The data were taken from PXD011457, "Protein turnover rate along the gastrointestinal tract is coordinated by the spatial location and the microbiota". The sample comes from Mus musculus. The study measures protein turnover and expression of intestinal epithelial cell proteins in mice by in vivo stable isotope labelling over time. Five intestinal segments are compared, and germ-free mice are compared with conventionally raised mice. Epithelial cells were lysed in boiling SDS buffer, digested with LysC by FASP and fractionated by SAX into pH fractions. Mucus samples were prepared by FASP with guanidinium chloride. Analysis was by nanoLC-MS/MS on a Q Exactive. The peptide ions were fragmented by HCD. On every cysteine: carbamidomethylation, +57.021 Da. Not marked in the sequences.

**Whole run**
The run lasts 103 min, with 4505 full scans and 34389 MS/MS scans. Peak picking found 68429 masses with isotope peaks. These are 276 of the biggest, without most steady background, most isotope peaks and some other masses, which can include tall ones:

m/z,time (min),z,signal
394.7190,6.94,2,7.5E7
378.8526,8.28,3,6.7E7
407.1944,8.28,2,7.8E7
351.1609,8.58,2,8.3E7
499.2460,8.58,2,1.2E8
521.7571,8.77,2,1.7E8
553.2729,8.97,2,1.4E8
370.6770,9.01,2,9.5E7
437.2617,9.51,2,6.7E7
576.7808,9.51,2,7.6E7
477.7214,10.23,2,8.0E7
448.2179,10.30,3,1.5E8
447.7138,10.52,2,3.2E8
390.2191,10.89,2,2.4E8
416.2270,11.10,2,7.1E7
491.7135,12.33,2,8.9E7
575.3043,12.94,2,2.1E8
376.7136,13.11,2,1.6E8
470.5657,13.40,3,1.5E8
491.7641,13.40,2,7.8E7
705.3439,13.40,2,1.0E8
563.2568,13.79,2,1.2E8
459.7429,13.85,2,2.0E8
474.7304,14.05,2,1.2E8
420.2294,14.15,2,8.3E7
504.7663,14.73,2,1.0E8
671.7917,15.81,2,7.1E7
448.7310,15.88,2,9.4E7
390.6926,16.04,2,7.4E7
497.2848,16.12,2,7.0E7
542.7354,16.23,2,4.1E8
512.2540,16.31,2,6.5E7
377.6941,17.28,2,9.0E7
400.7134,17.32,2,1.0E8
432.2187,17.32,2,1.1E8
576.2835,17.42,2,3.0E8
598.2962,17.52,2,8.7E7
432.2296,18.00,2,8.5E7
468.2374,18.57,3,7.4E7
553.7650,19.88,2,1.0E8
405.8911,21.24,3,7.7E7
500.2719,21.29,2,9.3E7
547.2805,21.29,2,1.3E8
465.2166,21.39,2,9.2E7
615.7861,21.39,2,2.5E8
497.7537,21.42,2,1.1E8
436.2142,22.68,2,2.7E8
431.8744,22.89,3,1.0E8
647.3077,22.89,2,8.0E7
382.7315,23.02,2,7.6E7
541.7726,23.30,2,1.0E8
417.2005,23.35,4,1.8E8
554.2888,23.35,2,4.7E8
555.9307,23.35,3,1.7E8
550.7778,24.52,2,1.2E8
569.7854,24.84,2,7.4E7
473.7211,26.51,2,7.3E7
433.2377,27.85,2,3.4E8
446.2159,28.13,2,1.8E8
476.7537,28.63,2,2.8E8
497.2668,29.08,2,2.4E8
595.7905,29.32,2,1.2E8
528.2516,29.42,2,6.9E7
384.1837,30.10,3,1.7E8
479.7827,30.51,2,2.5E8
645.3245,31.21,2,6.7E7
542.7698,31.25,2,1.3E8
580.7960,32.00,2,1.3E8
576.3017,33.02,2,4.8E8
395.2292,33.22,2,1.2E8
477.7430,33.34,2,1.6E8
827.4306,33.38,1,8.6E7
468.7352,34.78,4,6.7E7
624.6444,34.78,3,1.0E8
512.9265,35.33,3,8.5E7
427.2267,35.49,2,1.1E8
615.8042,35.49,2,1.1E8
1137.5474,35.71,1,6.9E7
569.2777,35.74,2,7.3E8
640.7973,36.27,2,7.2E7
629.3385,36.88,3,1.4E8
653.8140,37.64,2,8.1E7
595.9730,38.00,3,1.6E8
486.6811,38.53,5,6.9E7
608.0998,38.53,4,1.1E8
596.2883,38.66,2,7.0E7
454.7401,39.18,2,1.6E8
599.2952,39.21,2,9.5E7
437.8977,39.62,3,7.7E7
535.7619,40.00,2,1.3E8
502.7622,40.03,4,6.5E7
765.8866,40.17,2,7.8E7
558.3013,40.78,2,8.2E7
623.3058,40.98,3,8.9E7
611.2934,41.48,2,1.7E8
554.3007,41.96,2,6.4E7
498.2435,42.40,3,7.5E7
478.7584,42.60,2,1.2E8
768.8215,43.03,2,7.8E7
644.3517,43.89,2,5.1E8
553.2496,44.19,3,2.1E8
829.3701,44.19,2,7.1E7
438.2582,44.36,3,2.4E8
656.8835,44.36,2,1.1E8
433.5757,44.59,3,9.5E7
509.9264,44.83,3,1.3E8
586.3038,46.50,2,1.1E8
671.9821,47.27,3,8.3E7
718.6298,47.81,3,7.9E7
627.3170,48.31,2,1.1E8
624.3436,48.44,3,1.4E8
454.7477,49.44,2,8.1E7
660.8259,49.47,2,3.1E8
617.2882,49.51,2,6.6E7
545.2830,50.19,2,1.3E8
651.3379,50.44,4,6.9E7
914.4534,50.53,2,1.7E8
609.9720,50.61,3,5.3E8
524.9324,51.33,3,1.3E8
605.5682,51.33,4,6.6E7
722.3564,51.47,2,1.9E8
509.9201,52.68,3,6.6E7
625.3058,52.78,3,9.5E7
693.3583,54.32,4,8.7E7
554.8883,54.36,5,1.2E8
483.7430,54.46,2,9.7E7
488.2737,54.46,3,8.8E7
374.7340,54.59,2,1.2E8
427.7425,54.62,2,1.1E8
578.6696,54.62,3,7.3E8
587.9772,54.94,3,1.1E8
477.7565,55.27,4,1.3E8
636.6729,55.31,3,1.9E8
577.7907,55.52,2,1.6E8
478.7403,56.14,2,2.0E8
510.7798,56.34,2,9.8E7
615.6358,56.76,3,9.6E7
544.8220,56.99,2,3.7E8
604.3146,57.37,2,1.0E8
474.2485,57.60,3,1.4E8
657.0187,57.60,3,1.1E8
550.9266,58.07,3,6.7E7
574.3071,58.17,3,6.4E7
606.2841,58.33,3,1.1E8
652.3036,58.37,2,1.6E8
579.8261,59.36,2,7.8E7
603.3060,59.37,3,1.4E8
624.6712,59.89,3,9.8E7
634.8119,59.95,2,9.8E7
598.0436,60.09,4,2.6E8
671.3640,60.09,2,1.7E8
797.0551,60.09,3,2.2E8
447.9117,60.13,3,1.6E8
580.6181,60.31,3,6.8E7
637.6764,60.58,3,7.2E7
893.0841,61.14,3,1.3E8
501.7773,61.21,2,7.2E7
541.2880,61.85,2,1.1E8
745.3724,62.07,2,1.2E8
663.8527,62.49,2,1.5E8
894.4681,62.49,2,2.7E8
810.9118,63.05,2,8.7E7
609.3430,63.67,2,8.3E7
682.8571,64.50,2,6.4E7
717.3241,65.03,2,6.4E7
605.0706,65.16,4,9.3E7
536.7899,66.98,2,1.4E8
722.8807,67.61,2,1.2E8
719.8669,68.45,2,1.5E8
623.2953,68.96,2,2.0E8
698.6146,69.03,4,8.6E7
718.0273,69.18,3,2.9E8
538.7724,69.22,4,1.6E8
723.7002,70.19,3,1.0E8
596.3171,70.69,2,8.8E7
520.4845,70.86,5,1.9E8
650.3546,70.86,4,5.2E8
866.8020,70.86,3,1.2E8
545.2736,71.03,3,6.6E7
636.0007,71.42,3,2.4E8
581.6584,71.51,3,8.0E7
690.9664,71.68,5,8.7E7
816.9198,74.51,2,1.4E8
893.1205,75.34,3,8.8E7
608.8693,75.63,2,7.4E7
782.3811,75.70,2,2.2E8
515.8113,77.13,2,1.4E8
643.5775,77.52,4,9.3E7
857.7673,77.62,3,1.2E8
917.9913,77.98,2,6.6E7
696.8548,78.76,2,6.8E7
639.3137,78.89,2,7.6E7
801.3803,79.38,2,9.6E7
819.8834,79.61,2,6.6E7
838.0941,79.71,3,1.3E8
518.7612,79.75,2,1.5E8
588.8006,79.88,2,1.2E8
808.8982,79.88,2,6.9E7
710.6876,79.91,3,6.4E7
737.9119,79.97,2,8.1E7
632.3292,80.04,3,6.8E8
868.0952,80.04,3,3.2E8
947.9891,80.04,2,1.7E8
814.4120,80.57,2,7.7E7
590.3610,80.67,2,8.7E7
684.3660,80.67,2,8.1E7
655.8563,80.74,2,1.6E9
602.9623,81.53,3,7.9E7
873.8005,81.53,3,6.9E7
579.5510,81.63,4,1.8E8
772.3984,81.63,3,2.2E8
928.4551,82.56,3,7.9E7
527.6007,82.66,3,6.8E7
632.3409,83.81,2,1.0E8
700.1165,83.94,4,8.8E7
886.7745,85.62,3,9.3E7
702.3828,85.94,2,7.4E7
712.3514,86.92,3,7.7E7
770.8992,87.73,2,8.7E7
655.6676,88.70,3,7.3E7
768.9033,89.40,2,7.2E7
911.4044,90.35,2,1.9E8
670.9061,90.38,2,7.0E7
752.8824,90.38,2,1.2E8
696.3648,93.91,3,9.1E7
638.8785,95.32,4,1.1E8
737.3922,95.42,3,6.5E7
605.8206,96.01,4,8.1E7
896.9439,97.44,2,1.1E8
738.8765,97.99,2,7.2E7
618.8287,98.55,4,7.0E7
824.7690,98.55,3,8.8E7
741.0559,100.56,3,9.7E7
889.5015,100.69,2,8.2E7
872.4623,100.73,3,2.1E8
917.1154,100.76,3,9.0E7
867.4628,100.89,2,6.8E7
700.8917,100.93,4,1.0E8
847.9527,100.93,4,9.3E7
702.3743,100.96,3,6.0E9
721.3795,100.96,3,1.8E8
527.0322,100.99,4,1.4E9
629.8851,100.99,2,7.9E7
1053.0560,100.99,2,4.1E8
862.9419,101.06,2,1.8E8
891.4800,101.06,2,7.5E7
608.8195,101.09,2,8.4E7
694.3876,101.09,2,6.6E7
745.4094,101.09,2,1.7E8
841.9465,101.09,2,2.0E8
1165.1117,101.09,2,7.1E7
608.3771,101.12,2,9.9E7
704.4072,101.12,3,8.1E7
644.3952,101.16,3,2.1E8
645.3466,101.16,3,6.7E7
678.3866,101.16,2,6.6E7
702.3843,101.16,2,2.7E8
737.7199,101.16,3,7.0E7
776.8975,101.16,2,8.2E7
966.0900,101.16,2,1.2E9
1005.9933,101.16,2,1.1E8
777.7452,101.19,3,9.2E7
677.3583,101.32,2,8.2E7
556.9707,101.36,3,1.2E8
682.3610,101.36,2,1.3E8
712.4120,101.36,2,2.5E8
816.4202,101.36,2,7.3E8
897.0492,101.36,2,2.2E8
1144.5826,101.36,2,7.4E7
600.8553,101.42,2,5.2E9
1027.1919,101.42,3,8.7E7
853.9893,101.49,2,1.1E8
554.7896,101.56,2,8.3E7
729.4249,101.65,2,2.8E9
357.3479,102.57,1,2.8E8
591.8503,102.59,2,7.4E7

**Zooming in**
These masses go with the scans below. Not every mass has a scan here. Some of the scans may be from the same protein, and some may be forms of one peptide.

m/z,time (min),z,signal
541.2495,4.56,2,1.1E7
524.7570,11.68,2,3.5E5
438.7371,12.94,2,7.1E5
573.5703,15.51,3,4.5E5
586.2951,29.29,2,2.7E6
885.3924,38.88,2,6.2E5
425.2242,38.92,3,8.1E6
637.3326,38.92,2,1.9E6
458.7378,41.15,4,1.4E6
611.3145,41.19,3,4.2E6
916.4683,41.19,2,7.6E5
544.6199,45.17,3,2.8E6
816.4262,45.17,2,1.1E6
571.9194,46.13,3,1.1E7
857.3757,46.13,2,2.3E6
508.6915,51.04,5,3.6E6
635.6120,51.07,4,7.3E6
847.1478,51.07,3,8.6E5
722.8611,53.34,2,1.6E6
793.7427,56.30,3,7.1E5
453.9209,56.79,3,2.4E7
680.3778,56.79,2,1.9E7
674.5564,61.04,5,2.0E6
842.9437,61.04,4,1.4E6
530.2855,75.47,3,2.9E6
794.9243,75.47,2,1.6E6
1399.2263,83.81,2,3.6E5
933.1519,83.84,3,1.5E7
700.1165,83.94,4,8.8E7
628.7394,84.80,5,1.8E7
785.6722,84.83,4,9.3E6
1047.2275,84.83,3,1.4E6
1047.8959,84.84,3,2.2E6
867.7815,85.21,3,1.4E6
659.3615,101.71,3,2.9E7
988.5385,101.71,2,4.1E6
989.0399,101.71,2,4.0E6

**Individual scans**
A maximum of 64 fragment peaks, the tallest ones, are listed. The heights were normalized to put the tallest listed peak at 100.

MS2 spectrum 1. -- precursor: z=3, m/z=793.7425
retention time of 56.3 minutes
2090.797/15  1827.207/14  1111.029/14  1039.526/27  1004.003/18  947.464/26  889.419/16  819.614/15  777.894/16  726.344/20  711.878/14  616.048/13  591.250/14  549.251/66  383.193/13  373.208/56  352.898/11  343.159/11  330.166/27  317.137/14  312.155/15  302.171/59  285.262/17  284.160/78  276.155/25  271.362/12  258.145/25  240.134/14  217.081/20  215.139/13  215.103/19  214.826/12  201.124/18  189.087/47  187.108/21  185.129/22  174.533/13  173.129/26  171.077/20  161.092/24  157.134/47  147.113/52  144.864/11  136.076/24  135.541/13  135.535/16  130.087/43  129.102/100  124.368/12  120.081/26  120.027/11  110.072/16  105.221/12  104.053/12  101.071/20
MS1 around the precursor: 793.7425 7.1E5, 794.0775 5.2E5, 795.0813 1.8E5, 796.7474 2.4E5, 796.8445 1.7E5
Likeliest peptide: TSIAIDTIINQKRFNDGTDEK
P(correct): 0.90
Competing matches: none in contention
From: ATP synthase F(1) complex subunit alpha, mitochondrial (Atp5f1a, Q03265)
Identified fragments: {"101.071": "imm Q", "120.081": "imm F", "129.102": "y1-H2O", "130.087": "y1-NH3", "147.113": "y1", "157.134": "internal-IA-CO", "161.092": "a2", "171.077": "b2-H2O", "173.129": "internal-SI-CO", "185.129": "internal-IA", "189.087": "b2", "201.124": "internal-SI", "215.139": "internal-TI", "217.081": "internal-DT", "258.145": "y2-H2O", "276.155": "y2", "284.160": "b3-H2O", "302.171": "b3", "312.155": "internal-IDT-H2O", "330.166": "internal-IDT", "373.208": "b4", "549.251": "y5", "726.344": "y12++", "947.464": "y16++", "1004.003": "y17++", "1039.526": "y18++"}

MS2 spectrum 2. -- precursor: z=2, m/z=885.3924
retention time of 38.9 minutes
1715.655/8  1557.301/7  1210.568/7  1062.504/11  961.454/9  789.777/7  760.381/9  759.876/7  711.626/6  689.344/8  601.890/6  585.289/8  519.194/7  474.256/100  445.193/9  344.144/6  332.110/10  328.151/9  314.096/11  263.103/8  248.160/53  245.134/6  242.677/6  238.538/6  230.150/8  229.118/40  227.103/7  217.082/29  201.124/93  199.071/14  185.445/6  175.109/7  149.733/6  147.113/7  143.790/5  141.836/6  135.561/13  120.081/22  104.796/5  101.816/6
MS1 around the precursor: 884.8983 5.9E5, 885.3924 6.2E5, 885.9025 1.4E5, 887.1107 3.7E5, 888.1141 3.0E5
Likeliest peptide: DLDTDFTSNASQPETK at M+1
P(correct): 0.80
Competing matches: DLDTDFTSN(+0.98)ASQPETK (prob. 0.10)
Deamidation and a 13C precursor both add about 1 Da.
From: Carboxypeptidase D (Cpd, O89001)
Identified fragments (best match): {"120.081": "imm F", "147.113": "y1", "199.071": "internal-DT-H2O", "201.124": "a2", "217.082": "internal-DT", "227.103": "internal-PE", "229.118": "b2", "230.150": "y2-H2O", "248.160": "y2", "263.103": "internal-DF", "314.096": "internal-DTD-H2O", "328.151": "internal-PET", "332.110": "internal-DTD", "344.144": "b3", "445.193": "b4", "474.256": "y4", "585.289": "y5-NH3", "689.344": "y6", "760.381": "y7", "961.454": "y9", "1062.504": "y10"}

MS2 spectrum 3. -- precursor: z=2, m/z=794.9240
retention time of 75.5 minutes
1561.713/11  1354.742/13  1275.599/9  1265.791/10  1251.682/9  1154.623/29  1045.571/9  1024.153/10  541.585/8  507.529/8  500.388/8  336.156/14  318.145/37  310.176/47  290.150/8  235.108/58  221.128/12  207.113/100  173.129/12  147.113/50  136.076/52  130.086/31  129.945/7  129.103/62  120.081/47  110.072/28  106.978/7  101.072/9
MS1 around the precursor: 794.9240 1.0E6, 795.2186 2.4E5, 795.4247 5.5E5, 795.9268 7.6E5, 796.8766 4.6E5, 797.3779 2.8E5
Likeliest peptide: SFTVTELRTMIYK
P(correct): 0.90
Competing matches: none in contention
From: Endoribonuclease LACTB2 (Lactb2, Q99KR3)
Identified fragments: {"120.081": "imm F", "129.103": "y1-H2O", "130.086": "y1-NH3", "136.076": "imm Y", "147.113": "y1", "207.113": "a2", "235.108": "b2", "310.176": "y2", "318.145": "b3-H2O", "336.156": "b3", "1154.623": "y9", "1354.742": "y11"}

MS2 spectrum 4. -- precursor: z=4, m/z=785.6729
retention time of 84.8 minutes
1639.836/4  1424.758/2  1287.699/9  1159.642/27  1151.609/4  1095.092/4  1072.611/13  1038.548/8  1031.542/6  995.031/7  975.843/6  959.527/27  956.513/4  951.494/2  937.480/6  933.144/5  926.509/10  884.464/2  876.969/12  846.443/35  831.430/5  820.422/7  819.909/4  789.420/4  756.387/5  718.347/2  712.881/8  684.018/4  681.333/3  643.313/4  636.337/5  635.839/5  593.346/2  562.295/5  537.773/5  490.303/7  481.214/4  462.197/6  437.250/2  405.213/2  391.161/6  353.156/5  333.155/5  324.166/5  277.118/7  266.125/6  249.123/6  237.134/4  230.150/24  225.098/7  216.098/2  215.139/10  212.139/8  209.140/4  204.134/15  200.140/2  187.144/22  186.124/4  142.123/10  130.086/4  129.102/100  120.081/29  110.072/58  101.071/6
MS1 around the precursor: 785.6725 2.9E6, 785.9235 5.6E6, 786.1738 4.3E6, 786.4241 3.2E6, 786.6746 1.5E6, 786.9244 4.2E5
Likeliest peptide: ITKFENAFLSHVISQHQSLLGNIRSDGK
P(correct): 0.99
Competing matches: none in contention
From: ATP synthase F(1) complex subunit alpha, mitochondrial (Atp5f1a, Q03265)
Identified fragments: {"101.071": "imm Q", "110.072": "imm H", "120.081": "imm F", "129.102": "y1-H2O", "130.086": "y1-NH3", "186.124": "y2-H2O", "187.144": "a2", "204.134": "y2", "209.140": "internal-HV-CO", "212.139": "internal-TK-H2O", "215.139": "b2", "216.098": "internal-SQ", "225.098": "internal-SH", "230.150": "internal-TK", "237.134": "internal-HV", "249.123": "internal-FE-CO", "266.125": "internal-QH", "277.118": "internal-FE", "324.166": "internal-SHV", "333.155": "internal-NAF", "353.156": "internal-SQH", "391.161": "internal-FEN", "405.213": "internal-KFE", "437.250": "internal-LSHV", "462.197": "internal-FENA", "481.214": "internal-SQHQ", "490.303": "b4", "562.295": "y5", "635.839": "b11-H2O++", "636.337": "b11-H2O++ M+1", "712.881": "y13++", "789.420": "y7", "820.422": "y15++", "846.443": "y8", "876.969": "y16++", "926.509": "y17++", "933.144": "y25+++", "951.494": "b8", "959.527": "y9", "975.843": "y26+++", "995.031": "y18++", "1038.548": "y19++", "1072.611": "y10", "1095.092": "y20++", "1151.609": "b10", "1159.642": "y11", "1287.699": "y12", "1424.758": "y13", "1639.836": "y15"}

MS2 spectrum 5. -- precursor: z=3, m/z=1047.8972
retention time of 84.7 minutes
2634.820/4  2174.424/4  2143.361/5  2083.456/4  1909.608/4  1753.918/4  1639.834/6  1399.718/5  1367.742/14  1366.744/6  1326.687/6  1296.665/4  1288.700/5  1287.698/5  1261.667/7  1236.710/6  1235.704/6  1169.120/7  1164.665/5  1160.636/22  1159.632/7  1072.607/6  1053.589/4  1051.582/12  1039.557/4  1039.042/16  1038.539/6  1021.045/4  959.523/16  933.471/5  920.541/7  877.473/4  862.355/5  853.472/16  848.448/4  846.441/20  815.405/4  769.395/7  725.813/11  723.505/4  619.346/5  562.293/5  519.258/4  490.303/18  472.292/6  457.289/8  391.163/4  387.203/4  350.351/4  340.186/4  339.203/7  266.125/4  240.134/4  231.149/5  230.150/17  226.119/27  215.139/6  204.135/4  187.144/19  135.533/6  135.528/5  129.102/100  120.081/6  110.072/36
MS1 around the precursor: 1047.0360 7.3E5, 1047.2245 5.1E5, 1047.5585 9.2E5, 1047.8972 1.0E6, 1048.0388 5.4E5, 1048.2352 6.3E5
Likeliest peptide: ITKFENAFLSHVISQ(+0.98)HQSLLGNIRSDGK at M+1
P(correct): 0.70
Competing matches: ITKFENAFLSHVISQHQ(+0.98)SLLGNIRSDGK at M+1 (prob. 0.15); ITKFENAFLSHVISQHQSLLGNIRSDGK at M+2 (prob. 0.05)
Deamidation and a 13C precursor both add about 1 Da.
From: ATP synthase F(1) complex subunit alpha, mitochondrial (Atp5f1a, Q03265)
Identified fragments (best match): {"110.072": "imm H", "120.081": "imm F", "129.102": "y1-H2O", "187.144": "a2", "204.135": "y2", "215.139": "b2", "391.163": "internal-FEN", "472.292": "b4-H2O", "490.303": "b4", "519.258": "internal-KFEN", "562.293": "y5", "619.346": "b5", "846.441": "y8", "877.473": "y16++", "933.471": "b8-H2O", "959.523": "y9", "1039.042": "y19++", "1072.607": "y10", "1159.632": "y11", "1160.636": "y11 M+1", "1169.120": "y21++", "1261.667": "y23++", "1287.698": "y12", "1288.700": "y12 M+1", "1399.718": "y25++", "1753.918": "y16"}

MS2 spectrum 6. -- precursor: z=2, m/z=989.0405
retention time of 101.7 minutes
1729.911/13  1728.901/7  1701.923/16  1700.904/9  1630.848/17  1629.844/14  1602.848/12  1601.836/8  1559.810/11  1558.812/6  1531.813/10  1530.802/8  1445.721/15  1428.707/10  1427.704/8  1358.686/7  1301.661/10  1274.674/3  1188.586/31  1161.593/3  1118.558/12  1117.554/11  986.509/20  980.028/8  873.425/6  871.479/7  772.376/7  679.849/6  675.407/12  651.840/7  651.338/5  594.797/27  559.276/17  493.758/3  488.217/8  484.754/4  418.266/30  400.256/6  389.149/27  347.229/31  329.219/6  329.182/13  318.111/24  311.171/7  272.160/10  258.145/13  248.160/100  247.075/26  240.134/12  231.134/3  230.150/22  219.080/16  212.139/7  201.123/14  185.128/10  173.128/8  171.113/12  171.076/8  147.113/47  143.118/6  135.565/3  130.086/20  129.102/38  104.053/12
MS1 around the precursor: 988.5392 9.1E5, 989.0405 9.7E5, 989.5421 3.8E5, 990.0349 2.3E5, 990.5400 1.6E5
Likeliest peptide: DMAAVQRTLMALGSLAVTK at M+1
P(correct): 0.99
Competing matches: none in contention
From: Transgelin (Tagln, P37804)
Identified fragments: {"104.053": "imm M", "129.102": "y1-H2O", "130.086": "y1-NH3", "143.118": "internal-AV-CO", "147.113": "y1", "171.113": "internal-AV", "173.128": "internal-SL-CO", "185.128": "internal-AL", "201.123": "internal-SL", "219.080": "a2", "230.150": "y2-H2O", "231.134": "y2-NH3", "240.134": "internal-LGS-H2O", "247.075": "b2", "248.160": "y2", "258.145": "internal-LGS", "272.160": "internal-SLA", "318.111": "b3", "329.182": "internal-ALGS", "329.219": "y3-H2O", "347.229": "y3", "389.149": "b4", "400.256": "y4-H2O", "418.266": "y4", "484.754": "b9-H2O++", "488.217": "b5", "493.758": "b9++", "559.276": "b10++", "594.797": "b11++", "651.338": "b12++", "651.840": "b12++ M+1", "675.407": "y7", "679.849": "b13++", "772.376": "b7", "873.425": "b8", "980.028": "precursor-NH3++", "986.509": "b9", "1117.554": "b10", "1118.558": "b10 M+1", "1188.586": "b11", "1301.661": "b12", "1358.686": "b13", "1427.704": "b14-H2O", "1428.707": "b14-NH3", "1445.721": "b14", "1558.812": "b15", "1559.810": "b15 M+1", "1629.844": "b16", "1630.848": "b16 M+1", "1728.901": "b17", "1729.911": "b17 M+1"}

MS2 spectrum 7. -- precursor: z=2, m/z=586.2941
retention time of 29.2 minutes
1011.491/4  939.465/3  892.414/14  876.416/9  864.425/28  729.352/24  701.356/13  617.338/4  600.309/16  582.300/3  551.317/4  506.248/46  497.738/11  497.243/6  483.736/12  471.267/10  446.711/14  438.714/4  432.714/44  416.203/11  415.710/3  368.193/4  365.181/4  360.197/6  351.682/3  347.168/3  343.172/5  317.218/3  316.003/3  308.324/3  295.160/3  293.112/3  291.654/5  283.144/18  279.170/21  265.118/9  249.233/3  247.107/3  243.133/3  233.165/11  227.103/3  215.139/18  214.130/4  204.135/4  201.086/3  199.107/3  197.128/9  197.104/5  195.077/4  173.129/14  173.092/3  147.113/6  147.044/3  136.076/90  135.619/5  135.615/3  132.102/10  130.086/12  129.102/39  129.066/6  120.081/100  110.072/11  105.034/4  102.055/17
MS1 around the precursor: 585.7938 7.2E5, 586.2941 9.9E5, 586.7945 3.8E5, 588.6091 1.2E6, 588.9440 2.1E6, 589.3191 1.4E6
Likeliest peptide: GREKEEYFI at M+1
P(correct): 0.99
Competing matches: none in contention
From: Small cell adhesion glycoprotein (Smagp, Q99KC7)
Identified fragments: {"102.055": "imm E", "120.081": "imm F", "132.102": "y1", "136.076": "imm Y", "197.104": "b2-NH3", "214.130": "b2", "265.118": "internal-EY-CO", "279.170": "y2", "291.654": "b5-H2O++", "293.112": "internal-EY", "343.172": "b3", "365.181": "b6++", "446.711": "b7++", "471.267": "b4", "582.300": "b5-H2O", "600.309": "b5", "701.356": "a6", "729.352": "b6", "864.425": "a7", "892.414": "b7"}

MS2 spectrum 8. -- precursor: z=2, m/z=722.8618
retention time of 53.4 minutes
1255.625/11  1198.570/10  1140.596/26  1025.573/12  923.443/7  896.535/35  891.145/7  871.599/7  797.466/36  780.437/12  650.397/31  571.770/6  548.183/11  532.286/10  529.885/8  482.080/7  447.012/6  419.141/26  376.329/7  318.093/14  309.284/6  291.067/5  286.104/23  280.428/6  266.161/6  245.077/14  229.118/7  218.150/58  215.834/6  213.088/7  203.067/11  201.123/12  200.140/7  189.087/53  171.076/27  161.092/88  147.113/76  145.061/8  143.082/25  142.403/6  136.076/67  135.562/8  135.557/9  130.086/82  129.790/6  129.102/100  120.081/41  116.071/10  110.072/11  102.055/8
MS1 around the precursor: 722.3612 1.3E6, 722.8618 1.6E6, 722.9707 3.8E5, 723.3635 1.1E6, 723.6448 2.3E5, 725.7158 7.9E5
Likeliest peptide: TSDDEVFRYLAK at M+1
P(correct): 0.99
Competing matches: none in contention
From: Carboxypeptidase D (Cpd, O89001)
Identified fragments: {"102.055": "imm E", "120.081": "imm F", "129.102": "y1-H2O", "130.086": "y1-NH3", "136.076": "imm Y", "147.113": "y1", "161.092": "a2", "171.076": "b2-H2O", "189.087": "b2", "200.140": "y2-H2O", "201.123": "y2-NH3", "203.067": "internal-SD", "218.150": "y2", "229.118": "internal-EV", "245.077": "internal-DE", "286.104": "b3-H2O", "318.093": "internal-SDD", "419.141": "b4", "532.286": "internal-EVFR", "548.183": "b5", "650.397": "y5", "780.437": "y6-NH3", "797.466": "y6", "896.535": "y7", "1025.573": "y8", "1140.596": "y9", "1255.625": "y10"}

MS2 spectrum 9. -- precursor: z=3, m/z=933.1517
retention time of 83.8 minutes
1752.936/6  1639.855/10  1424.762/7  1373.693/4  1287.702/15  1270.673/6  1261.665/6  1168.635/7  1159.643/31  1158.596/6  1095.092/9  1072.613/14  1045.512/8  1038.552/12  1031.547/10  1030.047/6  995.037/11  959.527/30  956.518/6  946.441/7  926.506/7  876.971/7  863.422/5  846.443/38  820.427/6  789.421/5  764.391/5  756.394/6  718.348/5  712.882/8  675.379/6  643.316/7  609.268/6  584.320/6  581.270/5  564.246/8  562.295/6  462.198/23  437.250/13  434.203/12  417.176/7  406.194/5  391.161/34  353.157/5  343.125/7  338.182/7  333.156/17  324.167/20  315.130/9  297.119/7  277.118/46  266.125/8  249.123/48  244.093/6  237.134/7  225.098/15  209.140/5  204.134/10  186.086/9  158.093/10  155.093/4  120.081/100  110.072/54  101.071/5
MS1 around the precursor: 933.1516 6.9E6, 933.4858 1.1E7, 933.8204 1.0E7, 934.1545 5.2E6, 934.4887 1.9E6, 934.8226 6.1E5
Against scan 4, the neutral mass is about 342.23 Da lighter. Recurring here: scan 4's y13++, y15, y15++, y16++, y17++, y18++, y19++ and y20++. Moved by the same mass: scan 4's b8 to 609.268 (b5 here).
Likeliest peptide: FENAFLSHVISQHQSLLGNIRSDGK
P(correct): 0.99
Competing matches: none in contention
From: ATP synthase F(1) complex subunit alpha, mitochondrial (Atp5f1a, Q03265)
Identified fragments: {"101.071": "imm Q", "110.072": "imm H", "120.081": "imm F", "158.093": "internal-NA-CO", "186.086": "internal-NA", "204.134": "y2", "209.140": "internal-HV-CO", "225.098": "internal-SH", "237.134": "internal-HV", "244.093": "internal-EN", "249.123": "a2", "266.125": "internal-QH", "277.118": "b2", "297.119": "internal-ENA-H2O", "315.130": "internal-ENA", "324.167": "internal-SHV", "333.156": "internal-NAF", "338.182": "internal-LSH", "353.157": "internal-SQH", "391.161": "b3", "406.194": "y4", "434.203": "a4", "437.250": "internal-LSHV", "462.198": "b4", "562.295": "y5", "581.270": "a5", "609.268": "b5", "675.379": "y6", "712.882": "y13++", "789.421": "y7", "820.427": "y15++", "846.443": "y8", "863.422": "b15++", "876.971": "y16++", "926.506": "y17++", "946.441": "b8", "959.527": "y9", "995.037": "y18++", "1030.047": "y19-NH3++", "1038.552": "y19++", "1045.512": "b9", "1072.613": "y10", "1095.092": "y20++", "1158.596": "b10", "1159.643": "y11", "1168.635": "y21++", "1270.673": "y12-NH3", "1287.702": "y12", "1373.693": "b12", "1424.762": "y13", "1639.855": "y15", "1752.936": "y16"}

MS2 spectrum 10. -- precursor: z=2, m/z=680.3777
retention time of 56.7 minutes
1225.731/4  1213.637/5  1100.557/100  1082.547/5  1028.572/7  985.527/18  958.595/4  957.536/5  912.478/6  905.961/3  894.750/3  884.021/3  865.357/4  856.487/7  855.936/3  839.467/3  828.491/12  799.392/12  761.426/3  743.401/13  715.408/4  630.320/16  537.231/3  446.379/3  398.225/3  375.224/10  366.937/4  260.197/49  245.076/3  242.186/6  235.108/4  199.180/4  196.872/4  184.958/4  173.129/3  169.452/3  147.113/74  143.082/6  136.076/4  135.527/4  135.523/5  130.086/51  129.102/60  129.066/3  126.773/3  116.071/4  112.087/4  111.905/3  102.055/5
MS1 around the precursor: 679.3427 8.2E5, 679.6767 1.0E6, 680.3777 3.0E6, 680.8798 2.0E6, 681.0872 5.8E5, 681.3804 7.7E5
Likeliest peptide: STIGRDLIEDLK
P(correct): 0.98
Competing matches: none in contention
From: Annexin A4 (Anxa4, P97429)
Identified fragments: {"102.055": "imm E", "112.087": "imm R-NH3", "129.102": "y1-H2O", "130.086": "y1-NH3", "147.113": "y1", "242.186": "y2-H2O", "245.076": "internal-ED", "260.197": "y2", "375.224": "y3", "630.320": "b6", "715.408": "a7", "743.401": "b7", "828.491": "a8", "839.467": "b8-NH3", "856.487": "b8", "957.536": "a9", "985.527": "b9", "1082.547": "b10-H2O", "1100.557": "b10", "1213.637": "b11"}

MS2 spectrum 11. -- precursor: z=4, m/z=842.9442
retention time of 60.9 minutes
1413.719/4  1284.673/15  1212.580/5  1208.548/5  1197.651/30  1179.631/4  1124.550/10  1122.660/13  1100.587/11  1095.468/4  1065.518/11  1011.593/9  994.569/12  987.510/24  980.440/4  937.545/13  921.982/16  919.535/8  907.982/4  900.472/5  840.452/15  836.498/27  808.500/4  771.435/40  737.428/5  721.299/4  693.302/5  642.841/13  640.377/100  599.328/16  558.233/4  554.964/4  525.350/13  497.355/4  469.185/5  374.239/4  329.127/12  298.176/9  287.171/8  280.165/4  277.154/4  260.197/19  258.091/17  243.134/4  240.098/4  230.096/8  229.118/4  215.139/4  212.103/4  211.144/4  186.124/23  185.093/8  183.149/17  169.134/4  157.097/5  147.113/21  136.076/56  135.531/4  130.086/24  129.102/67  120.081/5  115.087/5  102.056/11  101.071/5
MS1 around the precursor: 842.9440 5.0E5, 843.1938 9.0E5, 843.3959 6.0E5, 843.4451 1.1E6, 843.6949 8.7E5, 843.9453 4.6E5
Likeliest peptide: VGRVIDPVTGKPCAGTAYLESPLSEPREELK
P(correct): 0.99
Competing matches: none in contention
From: Small ribosomal subunit protein uS17m (Mrps17, Q9CQE3)
Identified fragments: {"102.056": "imm E", "129.102": "a2", "130.086": "y1-NH3", "136.076": "imm Y", "147.113": "y1", "157.097": "b2", "183.149": "internal-PL-CO", "185.093": "internal-SP", "186.124": "internal-GK", "211.144": "internal-PL", "215.139": "internal-LE-CO", "229.118": "internal-ID", "230.096": "internal-PC-CO", "243.134": "internal-LE", "258.091": "internal-PC", "260.197": "y2", "277.154": "internal-YL", "280.165": "internal-PVT-H2O", "287.171": "internal-TGK", "298.176": "internal-PVT", "329.127": "internal-PCA", "497.355": "a5", "525.350": "b5", "558.233": "internal-PCAGTA", "599.328": "y10++", "640.377": "b6", "642.841": "y11++", "737.428": "b7", "771.435": "y6", "808.500": "a8", "836.498": "b8", "840.452": "b17++", "900.472": "y7", "919.535": "b9-H2O", "921.982": "b18++", "937.545": "b9", "987.510": "y8", "994.569": "b10", "1100.587": "y9", "1122.660": "b11", "1179.631": "y10-H2O", "1197.651": "y10", "1284.673": "y11", "1413.719": "y12"}

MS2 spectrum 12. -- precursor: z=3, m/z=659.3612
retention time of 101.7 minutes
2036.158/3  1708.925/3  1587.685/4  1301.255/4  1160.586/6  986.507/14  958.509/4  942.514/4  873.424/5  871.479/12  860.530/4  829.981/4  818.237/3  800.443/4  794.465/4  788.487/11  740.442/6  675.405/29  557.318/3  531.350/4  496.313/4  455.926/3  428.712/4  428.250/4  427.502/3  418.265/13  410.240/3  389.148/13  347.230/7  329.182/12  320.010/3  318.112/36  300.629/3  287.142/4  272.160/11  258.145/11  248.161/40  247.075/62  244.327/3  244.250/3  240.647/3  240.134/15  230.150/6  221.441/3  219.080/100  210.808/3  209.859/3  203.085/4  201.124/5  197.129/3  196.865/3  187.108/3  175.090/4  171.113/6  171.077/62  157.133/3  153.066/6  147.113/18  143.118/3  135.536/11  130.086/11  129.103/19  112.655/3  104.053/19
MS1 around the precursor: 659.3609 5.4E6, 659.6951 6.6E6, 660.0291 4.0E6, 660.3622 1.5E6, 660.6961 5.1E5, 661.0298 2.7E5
Likeliest peptide: DMAAVQRTLMALGSLAVTK
P(correct): 0.99
Competing matches: none in contention
From: Transgelin (Tagln, P37804)
Identified fragments: {"104.053": "imm M", "129.103": "y1-H2O", "130.086": "y1-NH3", "143.118": "internal-AV-CO", "147.113": "y1", "171.113": "internal-AV", "175.090": "internal-MA-CO", "201.124": "y4-NH3++", "203.085": "internal-MA", "219.080": "a2", "230.150": "y2-H2O", "240.134": "internal-LGS-H2O", "247.075": "b2", "248.161": "y2", "258.145": "internal-LGS", "272.160": "internal-SLA", "318.112": "b3", "329.182": "internal-ALGS", "347.230": "y3", "389.148": "b4", "418.265": "y4", "531.350": "y5", "675.405": "y7", "788.487": "y8", "794.465": "y15++", "829.981": "y16++", "873.424": "b8", "958.509": "a9", "986.507": "b9"}

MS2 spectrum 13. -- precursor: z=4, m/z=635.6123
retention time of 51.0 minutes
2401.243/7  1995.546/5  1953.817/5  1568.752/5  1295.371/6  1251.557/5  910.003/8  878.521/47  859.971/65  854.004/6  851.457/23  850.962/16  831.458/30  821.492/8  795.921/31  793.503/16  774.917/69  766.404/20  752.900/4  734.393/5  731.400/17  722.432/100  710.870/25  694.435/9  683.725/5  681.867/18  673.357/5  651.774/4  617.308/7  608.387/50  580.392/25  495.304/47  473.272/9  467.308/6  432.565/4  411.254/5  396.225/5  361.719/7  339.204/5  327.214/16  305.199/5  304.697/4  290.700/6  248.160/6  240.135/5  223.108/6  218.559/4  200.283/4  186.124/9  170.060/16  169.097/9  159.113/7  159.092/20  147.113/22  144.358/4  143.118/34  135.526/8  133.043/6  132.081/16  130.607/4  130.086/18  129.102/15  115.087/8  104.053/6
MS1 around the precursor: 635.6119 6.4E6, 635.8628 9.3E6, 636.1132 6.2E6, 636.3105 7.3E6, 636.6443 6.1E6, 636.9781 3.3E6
Likeliest peptide: GIRPAINVGLSVSRVGSAAQTRAMK
P(correct): 0.90
Competing matches: none in contention
From: ATP synthase F(1) complex subunit alpha, mitochondrial (Atp5f1a, Q03265)
Identified fragments: {"104.053": "imm M", "129.102": "y1-H2O", "130.086": "y1-NH3", "143.118": "a2", "147.113": "y1", "169.097": "internal-PA", "304.697": "b6++", "327.214": "b3", "361.719": "b7++", "396.225": "internal-PAIN", "411.254": "b8++", "467.308": "a5", "495.304": "b5", "580.392": "a6", "608.387": "b6", "673.357": "y13-NH3++", "681.867": "y13++", "694.435": "a7", "722.432": "b7", "731.400": "y14++", "734.393": "y6", "766.404": "y15-NH3++", "774.917": "y15++", "793.503": "a8", "821.492": "b8", "831.458": "y16++", "850.962": "y17-H2O++", "851.457": "y17-NH3++", "859.971": "y17++", "878.521": "b9"}

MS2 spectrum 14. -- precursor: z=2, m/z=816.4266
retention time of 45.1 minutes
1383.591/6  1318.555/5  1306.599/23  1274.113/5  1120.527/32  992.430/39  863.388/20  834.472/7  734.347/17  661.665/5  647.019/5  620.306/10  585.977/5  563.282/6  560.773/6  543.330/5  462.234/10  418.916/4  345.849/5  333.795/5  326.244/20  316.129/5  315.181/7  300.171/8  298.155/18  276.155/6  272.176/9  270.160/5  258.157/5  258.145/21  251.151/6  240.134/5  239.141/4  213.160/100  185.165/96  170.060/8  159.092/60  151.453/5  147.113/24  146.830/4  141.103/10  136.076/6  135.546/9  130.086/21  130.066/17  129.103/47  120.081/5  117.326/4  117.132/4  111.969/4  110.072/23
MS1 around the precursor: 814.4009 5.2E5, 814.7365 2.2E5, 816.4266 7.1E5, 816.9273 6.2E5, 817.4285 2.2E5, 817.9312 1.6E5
Likeliest peptide: VIIWKEENGTWEK
P(correct): 0.99
Competing matches: none in contention
From: Protein SEC13 homolog (Sec13, Q9D1M0)
Identified fragments: {"129.103": "y1-H2O", "130.086": "y1-NH3", "147.113": "y1", "159.092": "imm W", "185.165": "a2", "213.160": "b2", "258.145": "y2-H2O", "272.176": "internal-IW-CO", "276.155": "y2", "300.171": "internal-IW", "315.181": "internal-WK", "316.129": "internal-WE", "326.244": "b3", "462.234": "y3", "563.282": "y4", "620.306": "y5", "734.347": "y6", "863.388": "y7", "992.430": "y8", "1120.527": "y9", "1306.599": "y10"}

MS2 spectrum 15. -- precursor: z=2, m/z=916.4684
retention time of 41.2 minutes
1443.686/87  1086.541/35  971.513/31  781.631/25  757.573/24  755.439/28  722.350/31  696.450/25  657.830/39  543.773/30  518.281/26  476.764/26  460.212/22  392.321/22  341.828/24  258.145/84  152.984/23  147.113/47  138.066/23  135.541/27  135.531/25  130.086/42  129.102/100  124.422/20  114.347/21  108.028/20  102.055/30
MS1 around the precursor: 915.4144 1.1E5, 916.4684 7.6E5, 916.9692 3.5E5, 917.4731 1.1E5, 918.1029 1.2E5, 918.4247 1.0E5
Likeliest peptide: KIERLDTDDLDEIEK
P(correct): 0.90
Competing matches: none in contention
From: ATP-dependent RNA helicase DDX19A (Ddx19a, Q61655)
Identified fragments: {"102.055": "imm E", "129.102": "y1-H2O", "130.086": "y1-NH3", "147.113": "y1", "258.145": "y2-H2O", "518.281": "y4", "543.773": "b9++", "657.830": "b11++", "722.350": "b12++", "755.439": "b6", "971.513": "b8", "1086.541": "b9", "1443.686": "b12"}

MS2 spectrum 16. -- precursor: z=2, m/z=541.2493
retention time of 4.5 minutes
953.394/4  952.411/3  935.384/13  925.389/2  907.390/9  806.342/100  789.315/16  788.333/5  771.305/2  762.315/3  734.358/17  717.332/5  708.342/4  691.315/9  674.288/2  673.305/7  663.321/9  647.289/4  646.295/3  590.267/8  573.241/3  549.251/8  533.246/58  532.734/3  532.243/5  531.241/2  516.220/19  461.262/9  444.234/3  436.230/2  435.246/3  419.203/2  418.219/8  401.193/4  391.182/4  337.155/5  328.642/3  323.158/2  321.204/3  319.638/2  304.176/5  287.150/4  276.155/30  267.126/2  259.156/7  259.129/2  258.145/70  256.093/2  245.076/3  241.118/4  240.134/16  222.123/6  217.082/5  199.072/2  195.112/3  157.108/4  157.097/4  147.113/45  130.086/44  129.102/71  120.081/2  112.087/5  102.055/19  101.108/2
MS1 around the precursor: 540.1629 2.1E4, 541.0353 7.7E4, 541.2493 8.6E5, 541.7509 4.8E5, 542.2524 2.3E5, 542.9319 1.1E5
Compared with scan 1, the neutral mass is about 1297.72 Da lighter. Shared peaks include scan 1's y1, y2 and y5.
Likeliest peptide: RFNDGTDEK
P(correct): 0.99
Competing matches: none in contention
From: ATP synthase F(1) complex subunit alpha, mitochondrial (Atp5f1a, Q03265)
Identified fragments: {"101.108": "imm K", "102.055": "imm E", "112.087": "imm R-NH3", "120.081": "imm F", "129.102": "y1-H2O", "130.086": "y1-NH3", "147.113": "y1", "199.072": "internal-TD-H2O", "217.082": "internal-TD", "245.076": "internal-DE", "258.145": "y2-H2O", "259.129": "y2-NH3", "267.126": "b4++", "276.155": "y2", "287.150": "b2-NH3", "304.176": "b2", "337.155": "b6-H2O++", "391.182": "y3", "401.193": "b3-NH3", "418.219": "b3", "516.220": "b4-NH3", "531.241": "y5-H2O", "532.243": "precursor-H2O++", "532.734": "precursor-NH3++", "533.246": "b4", "549.251": "y5", "573.241": "b5-NH3", "590.267": "b5", "663.321": "a6", "673.305": "b6-H2O", "674.288": "b6-NH3", "691.315": "b6", "788.333": "b7-H2O", "789.315": "b7-NH3", "806.342": "b7", "907.390": "a8", "925.389": "y8", "935.384": "b8"}

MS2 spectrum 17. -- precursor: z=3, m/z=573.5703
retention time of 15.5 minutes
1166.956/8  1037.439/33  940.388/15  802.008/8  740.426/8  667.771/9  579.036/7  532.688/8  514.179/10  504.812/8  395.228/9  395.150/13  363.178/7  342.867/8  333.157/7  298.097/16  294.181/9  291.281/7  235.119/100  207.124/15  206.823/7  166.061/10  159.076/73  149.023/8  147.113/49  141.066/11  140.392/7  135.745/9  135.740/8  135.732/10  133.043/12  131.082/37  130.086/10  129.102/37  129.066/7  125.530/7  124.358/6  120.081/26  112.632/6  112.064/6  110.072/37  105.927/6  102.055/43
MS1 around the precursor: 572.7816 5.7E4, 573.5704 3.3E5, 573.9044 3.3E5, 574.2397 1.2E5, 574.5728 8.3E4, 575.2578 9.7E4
Likeliest peptide: TGEPHCPGDEDETFK
P(correct): 0.99
Competing matches: none in contention
From: Carboxypeptidase D (Cpd, O89001)
Identified fragments: {"102.055": "imm E", "110.072": "imm H", "120.081": "imm F", "129.102": "y1-H2O", "130.086": "y1-NH3", "131.082": "a2", "133.043": "imm C(cam)", "141.066": "b2-H2O", "147.113": "y1", "159.076": "b2", "207.124": "internal-PH-CO", "235.119": "internal-PH", "294.181": "y2", "298.097": "internal-HC", "395.150": "internal-PHC", "395.228": "y3", "514.179": "internal-PGDED", "667.771": "y11++", "940.388": "y8", "1037.439": "y9"}

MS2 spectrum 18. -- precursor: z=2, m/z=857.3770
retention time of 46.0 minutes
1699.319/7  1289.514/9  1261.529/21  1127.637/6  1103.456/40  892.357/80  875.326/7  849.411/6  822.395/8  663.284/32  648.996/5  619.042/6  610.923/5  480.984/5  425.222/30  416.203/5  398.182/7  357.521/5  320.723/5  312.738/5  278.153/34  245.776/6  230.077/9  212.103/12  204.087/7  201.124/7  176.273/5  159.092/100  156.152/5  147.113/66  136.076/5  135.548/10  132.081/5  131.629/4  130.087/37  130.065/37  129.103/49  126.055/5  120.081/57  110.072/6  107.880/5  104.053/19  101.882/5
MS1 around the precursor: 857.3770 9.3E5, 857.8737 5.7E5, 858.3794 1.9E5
Likeliest peptide: NDGNYRGDPNWFMK
P(correct): 0.90
Competing matches: none in contention
From: Transgelin (Tagln, P37804)
Identified fragments: {"104.053": "imm M", "120.081": "imm F", "129.103": "y1-H2O", "130.087": "y1-NH3", "136.076": "imm Y", "147.113": "y1", "159.092": "imm W", "212.103": "internal-PN", "230.077": "b2", "278.153": "y2", "398.182": "internal-PNW", "425.222": "y3", "822.395": "y6", "875.326": "b8-NH3", "892.357": "b8", "1103.456": "b10", "1261.529": "a11", "1289.514": "b11"}

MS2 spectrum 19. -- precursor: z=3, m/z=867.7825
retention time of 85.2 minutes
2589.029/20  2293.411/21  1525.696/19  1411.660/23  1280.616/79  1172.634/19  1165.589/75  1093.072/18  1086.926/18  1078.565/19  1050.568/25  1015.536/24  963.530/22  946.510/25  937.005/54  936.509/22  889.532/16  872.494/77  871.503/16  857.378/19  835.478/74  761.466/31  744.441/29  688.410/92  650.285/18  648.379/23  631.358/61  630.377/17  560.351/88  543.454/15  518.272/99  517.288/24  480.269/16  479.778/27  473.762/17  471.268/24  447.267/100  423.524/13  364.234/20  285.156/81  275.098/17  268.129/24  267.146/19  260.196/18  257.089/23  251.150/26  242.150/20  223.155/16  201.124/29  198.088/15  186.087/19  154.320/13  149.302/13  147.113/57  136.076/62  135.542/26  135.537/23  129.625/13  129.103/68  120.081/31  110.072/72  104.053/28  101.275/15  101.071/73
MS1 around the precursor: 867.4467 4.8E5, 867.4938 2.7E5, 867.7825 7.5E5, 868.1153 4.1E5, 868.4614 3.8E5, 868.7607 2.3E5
Likeliest peptide: QGVLHLLQSVNMDSDQFQLGRSK at M+1
P(correct): 0.99
Competing matches: none in contention
From: Unconventional myosin-Ie (Myo1e, E9Q634)
Identified fragments: {"101.071": "a1", "104.053": "imm M", "110.072": "imm H", "120.081": "imm F", "129.103": "y1-H2O", "147.113": "y1", "186.087": "b2", "223.155": "internal-LH-CO", "242.150": "internal-LQ", "251.150": "internal-LH", "267.146": "b3-H2O", "268.129": "b3-NH3", "285.156": "b3", "364.234": "internal-LHL", "447.267": "y4", "473.762": "y8-NH3++", "479.778": "b9-H2O++", "480.269": "b9-NH3++", "517.288": "b5-H2O", "518.272": "b5-NH3", "560.351": "y5", "630.377": "b6-H2O", "631.358": "b6-NH3", "648.379": "b6", "688.410": "y6", "744.441": "b7-NH3", "761.466": "b7", "835.478": "y7", "872.494": "b8-NH3", "889.532": "b8", "946.510": "y8-NH3", "963.530": "y8", "1078.565": "y9", "1165.589": "y10", "1172.634": "b11-NH3", "1280.616": "y11", "1411.660": "y12", "1525.696": "y13"}

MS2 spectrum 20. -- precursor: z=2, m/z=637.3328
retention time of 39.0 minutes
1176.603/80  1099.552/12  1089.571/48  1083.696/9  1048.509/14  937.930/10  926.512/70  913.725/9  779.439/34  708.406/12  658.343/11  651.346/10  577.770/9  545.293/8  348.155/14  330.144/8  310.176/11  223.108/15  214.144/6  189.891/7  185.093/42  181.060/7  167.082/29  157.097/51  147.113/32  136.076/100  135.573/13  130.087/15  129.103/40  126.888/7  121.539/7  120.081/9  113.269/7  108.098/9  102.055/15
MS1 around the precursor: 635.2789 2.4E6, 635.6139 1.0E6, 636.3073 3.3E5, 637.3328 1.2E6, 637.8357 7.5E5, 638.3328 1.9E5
Likeliest peptide: PSYFAERLYK
P(correct): 0.99
Competing matches: none in contention
From: Annexin A4 (Anxa4, P97429)
Identified fragments: {"102.055": "imm E", "120.081": "imm F", "129.103": "y1-H2O", "130.087": "y1-NH3", "136.076": "imm Y", "147.113": "y1", "157.097": "a2", "167.082": "b2-H2O", "185.093": "b2", "310.176": "y2", "330.144": "b3-H2O", "348.155": "b3", "545.293": "y8++", "708.406": "y5", "779.439": "y6", "926.512": "y7", "1089.571": "y8", "1176.603": "y9"}

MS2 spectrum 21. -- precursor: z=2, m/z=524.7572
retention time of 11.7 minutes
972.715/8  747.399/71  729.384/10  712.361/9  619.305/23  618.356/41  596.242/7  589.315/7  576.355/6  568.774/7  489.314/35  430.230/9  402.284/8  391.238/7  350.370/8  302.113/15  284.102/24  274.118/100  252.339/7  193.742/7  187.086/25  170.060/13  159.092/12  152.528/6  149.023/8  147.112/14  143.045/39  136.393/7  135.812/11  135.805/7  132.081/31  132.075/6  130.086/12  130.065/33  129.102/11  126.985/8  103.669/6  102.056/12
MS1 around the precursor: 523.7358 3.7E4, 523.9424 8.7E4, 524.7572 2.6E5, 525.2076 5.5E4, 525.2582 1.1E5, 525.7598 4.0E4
Likeliest peptide: DWEESRVK
P(correct): 0.99
Competing matches: none in contention
From: Unconventional myosin-Ie (Myo1e, E9Q634) (or a close relative)
Identified fragments: {"102.056": "imm E", "129.102": "y1-H2O", "130.086": "y1-NH3", "147.112": "y1", "159.092": "imm W", "274.118": "a2", "284.102": "b2-H2O", "302.113": "b2", "402.284": "y3", "489.314": "y4", "618.356": "y5", "729.384": "y6-H2O", "747.399": "y6"}

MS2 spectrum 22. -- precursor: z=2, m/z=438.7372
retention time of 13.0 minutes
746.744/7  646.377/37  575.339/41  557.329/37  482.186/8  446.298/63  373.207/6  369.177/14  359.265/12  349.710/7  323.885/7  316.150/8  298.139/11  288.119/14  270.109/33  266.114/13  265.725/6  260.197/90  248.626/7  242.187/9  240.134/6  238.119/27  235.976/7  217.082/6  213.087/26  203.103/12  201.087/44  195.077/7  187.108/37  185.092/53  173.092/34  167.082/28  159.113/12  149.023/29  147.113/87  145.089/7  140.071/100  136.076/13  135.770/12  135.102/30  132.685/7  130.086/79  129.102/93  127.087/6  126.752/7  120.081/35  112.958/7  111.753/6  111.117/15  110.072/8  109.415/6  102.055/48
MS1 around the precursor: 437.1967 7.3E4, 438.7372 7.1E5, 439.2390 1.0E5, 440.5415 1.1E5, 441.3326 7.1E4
Likeliest peptide: ETAESVLK
P(correct): 0.90
Competing matches: none in contention
From: Heat shock 70 kDa protein 4 (Hspa4, Q61316)
Identified fragments: {"102.055": "a1", "129.102": "y1-H2O", "130.086": "y1-NH3", "147.113": "y1", "159.113": "internal-SV-CO", "173.092": "internal-TA", "187.108": "internal-SV", "201.087": "internal-AE", "203.103": "a2", "213.087": "b2-H2O", "217.082": "internal-ES", "242.187": "y2-H2O", "260.197": "y2", "270.109": "internal-AES-H2O", "288.119": "internal-AES", "298.139": "internal-ESV-H2O", "316.150": "internal-ESV", "359.265": "y3", "446.298": "y4", "557.329": "y5-H2O", "575.339": "y5", "646.377": "y6"}

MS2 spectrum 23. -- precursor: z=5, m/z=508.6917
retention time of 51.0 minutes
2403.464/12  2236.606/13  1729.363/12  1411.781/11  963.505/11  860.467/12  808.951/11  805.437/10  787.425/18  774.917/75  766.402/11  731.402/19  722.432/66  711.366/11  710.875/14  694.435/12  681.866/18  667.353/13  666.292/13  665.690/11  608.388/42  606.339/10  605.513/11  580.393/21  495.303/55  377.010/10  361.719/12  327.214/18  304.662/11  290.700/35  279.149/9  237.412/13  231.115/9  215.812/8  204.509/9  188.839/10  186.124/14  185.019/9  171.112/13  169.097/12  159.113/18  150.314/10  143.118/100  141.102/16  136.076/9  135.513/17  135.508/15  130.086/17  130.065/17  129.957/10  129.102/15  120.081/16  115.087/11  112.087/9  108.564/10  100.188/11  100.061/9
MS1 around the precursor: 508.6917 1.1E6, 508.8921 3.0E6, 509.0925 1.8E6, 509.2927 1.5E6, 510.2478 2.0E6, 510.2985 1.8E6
The same neutral mass as scan 13, at another charge and at about the same time. Shared peaks include that scan's b3, b5, b6, b7, b7++, y13++, y14++ and y15++.
Likeliest peptide: GIRPAINVGLSVSRVGSAAQTRAMK
P(correct): 0.90
Competing matches: none in contention
From: ATP synthase F(1) complex subunit alpha, mitochondrial (Atp5f1a, Q03265)
Identified fragments: {"112.087": "imm R-NH3", "129.102": "y1-H2O", "130.086": "y1-NH3", "141.102": "internal-PA-CO", "143.118": "a2", "169.097": "internal-PA", "171.112": "b2", "327.214": "b3", "361.719": "b7++", "495.303": "b5", "580.393": "a6", "606.339": "y5", "608.388": "b6", "681.866": "y13++", "694.435": "a7", "722.432": "b7", "731.402": "y14++", "766.402": "y15-NH3++", "774.917": "y15++", "787.425": "y7-H2O", "805.437": "y7", "963.505": "y9"}

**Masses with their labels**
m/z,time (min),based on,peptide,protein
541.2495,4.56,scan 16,RFNDGTDEK,Atp5f1a
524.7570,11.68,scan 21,DWEESRVK,Myo1e (or a close relative)
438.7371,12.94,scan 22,ETAESVLK,Hspa4
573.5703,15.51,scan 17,TGEPHCPGDEDETFK,Cpd
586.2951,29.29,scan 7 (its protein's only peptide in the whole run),GREKEEYFI at M+1,Smagp (rests on one peptide)
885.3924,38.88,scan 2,DLDTDFTSNASQPETK at M+1 (uncertain),Cpd
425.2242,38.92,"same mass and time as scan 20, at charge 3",PSYFAERLYK,Anxa4
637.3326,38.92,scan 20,PSYFAERLYK,Anxa4
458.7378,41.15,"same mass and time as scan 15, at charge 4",KIERLDTDDLDEIEK,Ddx19a
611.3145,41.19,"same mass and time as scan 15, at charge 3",KIERLDTDDLDEIEK,Ddx19a
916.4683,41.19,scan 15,KIERLDTDDLDEIEK,Ddx19a
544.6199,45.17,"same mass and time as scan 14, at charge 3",VIIWKEENGTWEK,Sec13
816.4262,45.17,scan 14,VIIWKEENGTWEK,Sec13
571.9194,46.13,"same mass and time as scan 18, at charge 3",NDGNYRGDPNWFMK,Tagln
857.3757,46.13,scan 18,NDGNYRGDPNWFMK,Tagln
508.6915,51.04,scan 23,GIRPAINVGLSVSRVGSAAQTRAMK,Atp5f1a
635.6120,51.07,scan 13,GIRPAINVGLSVSRVGSAAQTRAMK,Atp5f1a
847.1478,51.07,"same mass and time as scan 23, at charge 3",GIRPAINVGLSVSRVGSAAQTRAMK,Atp5f1a
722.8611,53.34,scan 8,TSDDEVFRYLAK at M+1,Cpd
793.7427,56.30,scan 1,TSIAIDTIINQKRFNDGTDEK,Atp5f1a
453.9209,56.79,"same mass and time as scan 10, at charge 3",STIGRDLIEDLK,Anxa4
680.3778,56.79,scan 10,STIGRDLIEDLK,Anxa4
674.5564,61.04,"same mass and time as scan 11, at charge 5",VGRVIDPVTGKPCAGTAYLESPLSEPREELK,Mrps17
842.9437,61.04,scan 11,VGRVIDPVTGKPCAGTAYLESPLSEPREELK,Mrps17
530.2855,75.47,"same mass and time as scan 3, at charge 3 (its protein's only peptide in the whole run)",SFTVTELRTMIYK,Lactb2 (rests on one peptide)
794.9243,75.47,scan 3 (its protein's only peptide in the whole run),SFTVTELRTMIYK,Lactb2 (rests on one peptide)
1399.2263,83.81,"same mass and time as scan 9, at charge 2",FENAFLSHVISQHQSLLGNIRSDGK,Atp5f1a
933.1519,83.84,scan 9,FENAFLSHVISQHQSLLGNIRSDGK,Atp5f1a
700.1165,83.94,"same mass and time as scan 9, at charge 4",FENAFLSHVISQHQSLLGNIRSDGK,Atp5f1a
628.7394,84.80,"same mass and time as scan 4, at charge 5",ITKFENAFLSHVISQHQSLLGNIRSDGK,Atp5f1a
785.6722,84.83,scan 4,ITKFENAFLSHVISQHQSLLGNIRSDGK,Atp5f1a
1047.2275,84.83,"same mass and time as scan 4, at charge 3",ITKFENAFLSHVISQHQSLLGNIRSDGK,Atp5f1a
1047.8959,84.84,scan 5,ITKFENAFLSHVISQ(+0.98)HQSLLGNIRSDGK at M+1 (uncertain),Atp5f1a
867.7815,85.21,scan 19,QGVLHLLQSVNMDSDQFQLGRSK at M+1,Myo1e
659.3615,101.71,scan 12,DMAAVQRTLMALGSLAVTK,Tagln
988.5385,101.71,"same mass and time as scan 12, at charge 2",DMAAVQRTLMALGSLAVTK,Tagln
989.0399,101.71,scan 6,DMAAVQRTLMALGSLAVTK at M+1,Tagln

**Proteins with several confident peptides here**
- Scans 1, 4, 5, 9, 13, 16 and 23: 5 peptides of ATP synthase F(1) complex subunit alpha, mitochondrial (Atp5f1a, Q03265). These scans cover residues 219-239, 403-427 and 504-531 of its 553 residues.
- Scans 2, 8 and 17: 3 peptides of Carboxypeptidase D (Cpd, O89001). These scans cover residues 281-292, 303-317 and 1059-1074 of its 1377 residues.
- Scans 6, 12 and 18: 2 peptides of Transgelin (Tagln, P37804). These scans cover residues 122-154 of its 201 residues.
- Scans 10 and 20: 2 peptides of Annexin A4 (Anxa4, P97429). These scans cover residues 58-69 and 247-256 of its 319 residues.
- Scans 19 and 21: 2 peptides of Unconventional myosin-Ie (Myo1e, E9Q634). These scans cover residues 597-604 and 653-675 of its 1107 residues. 1 of the peptides could also come from a close relative.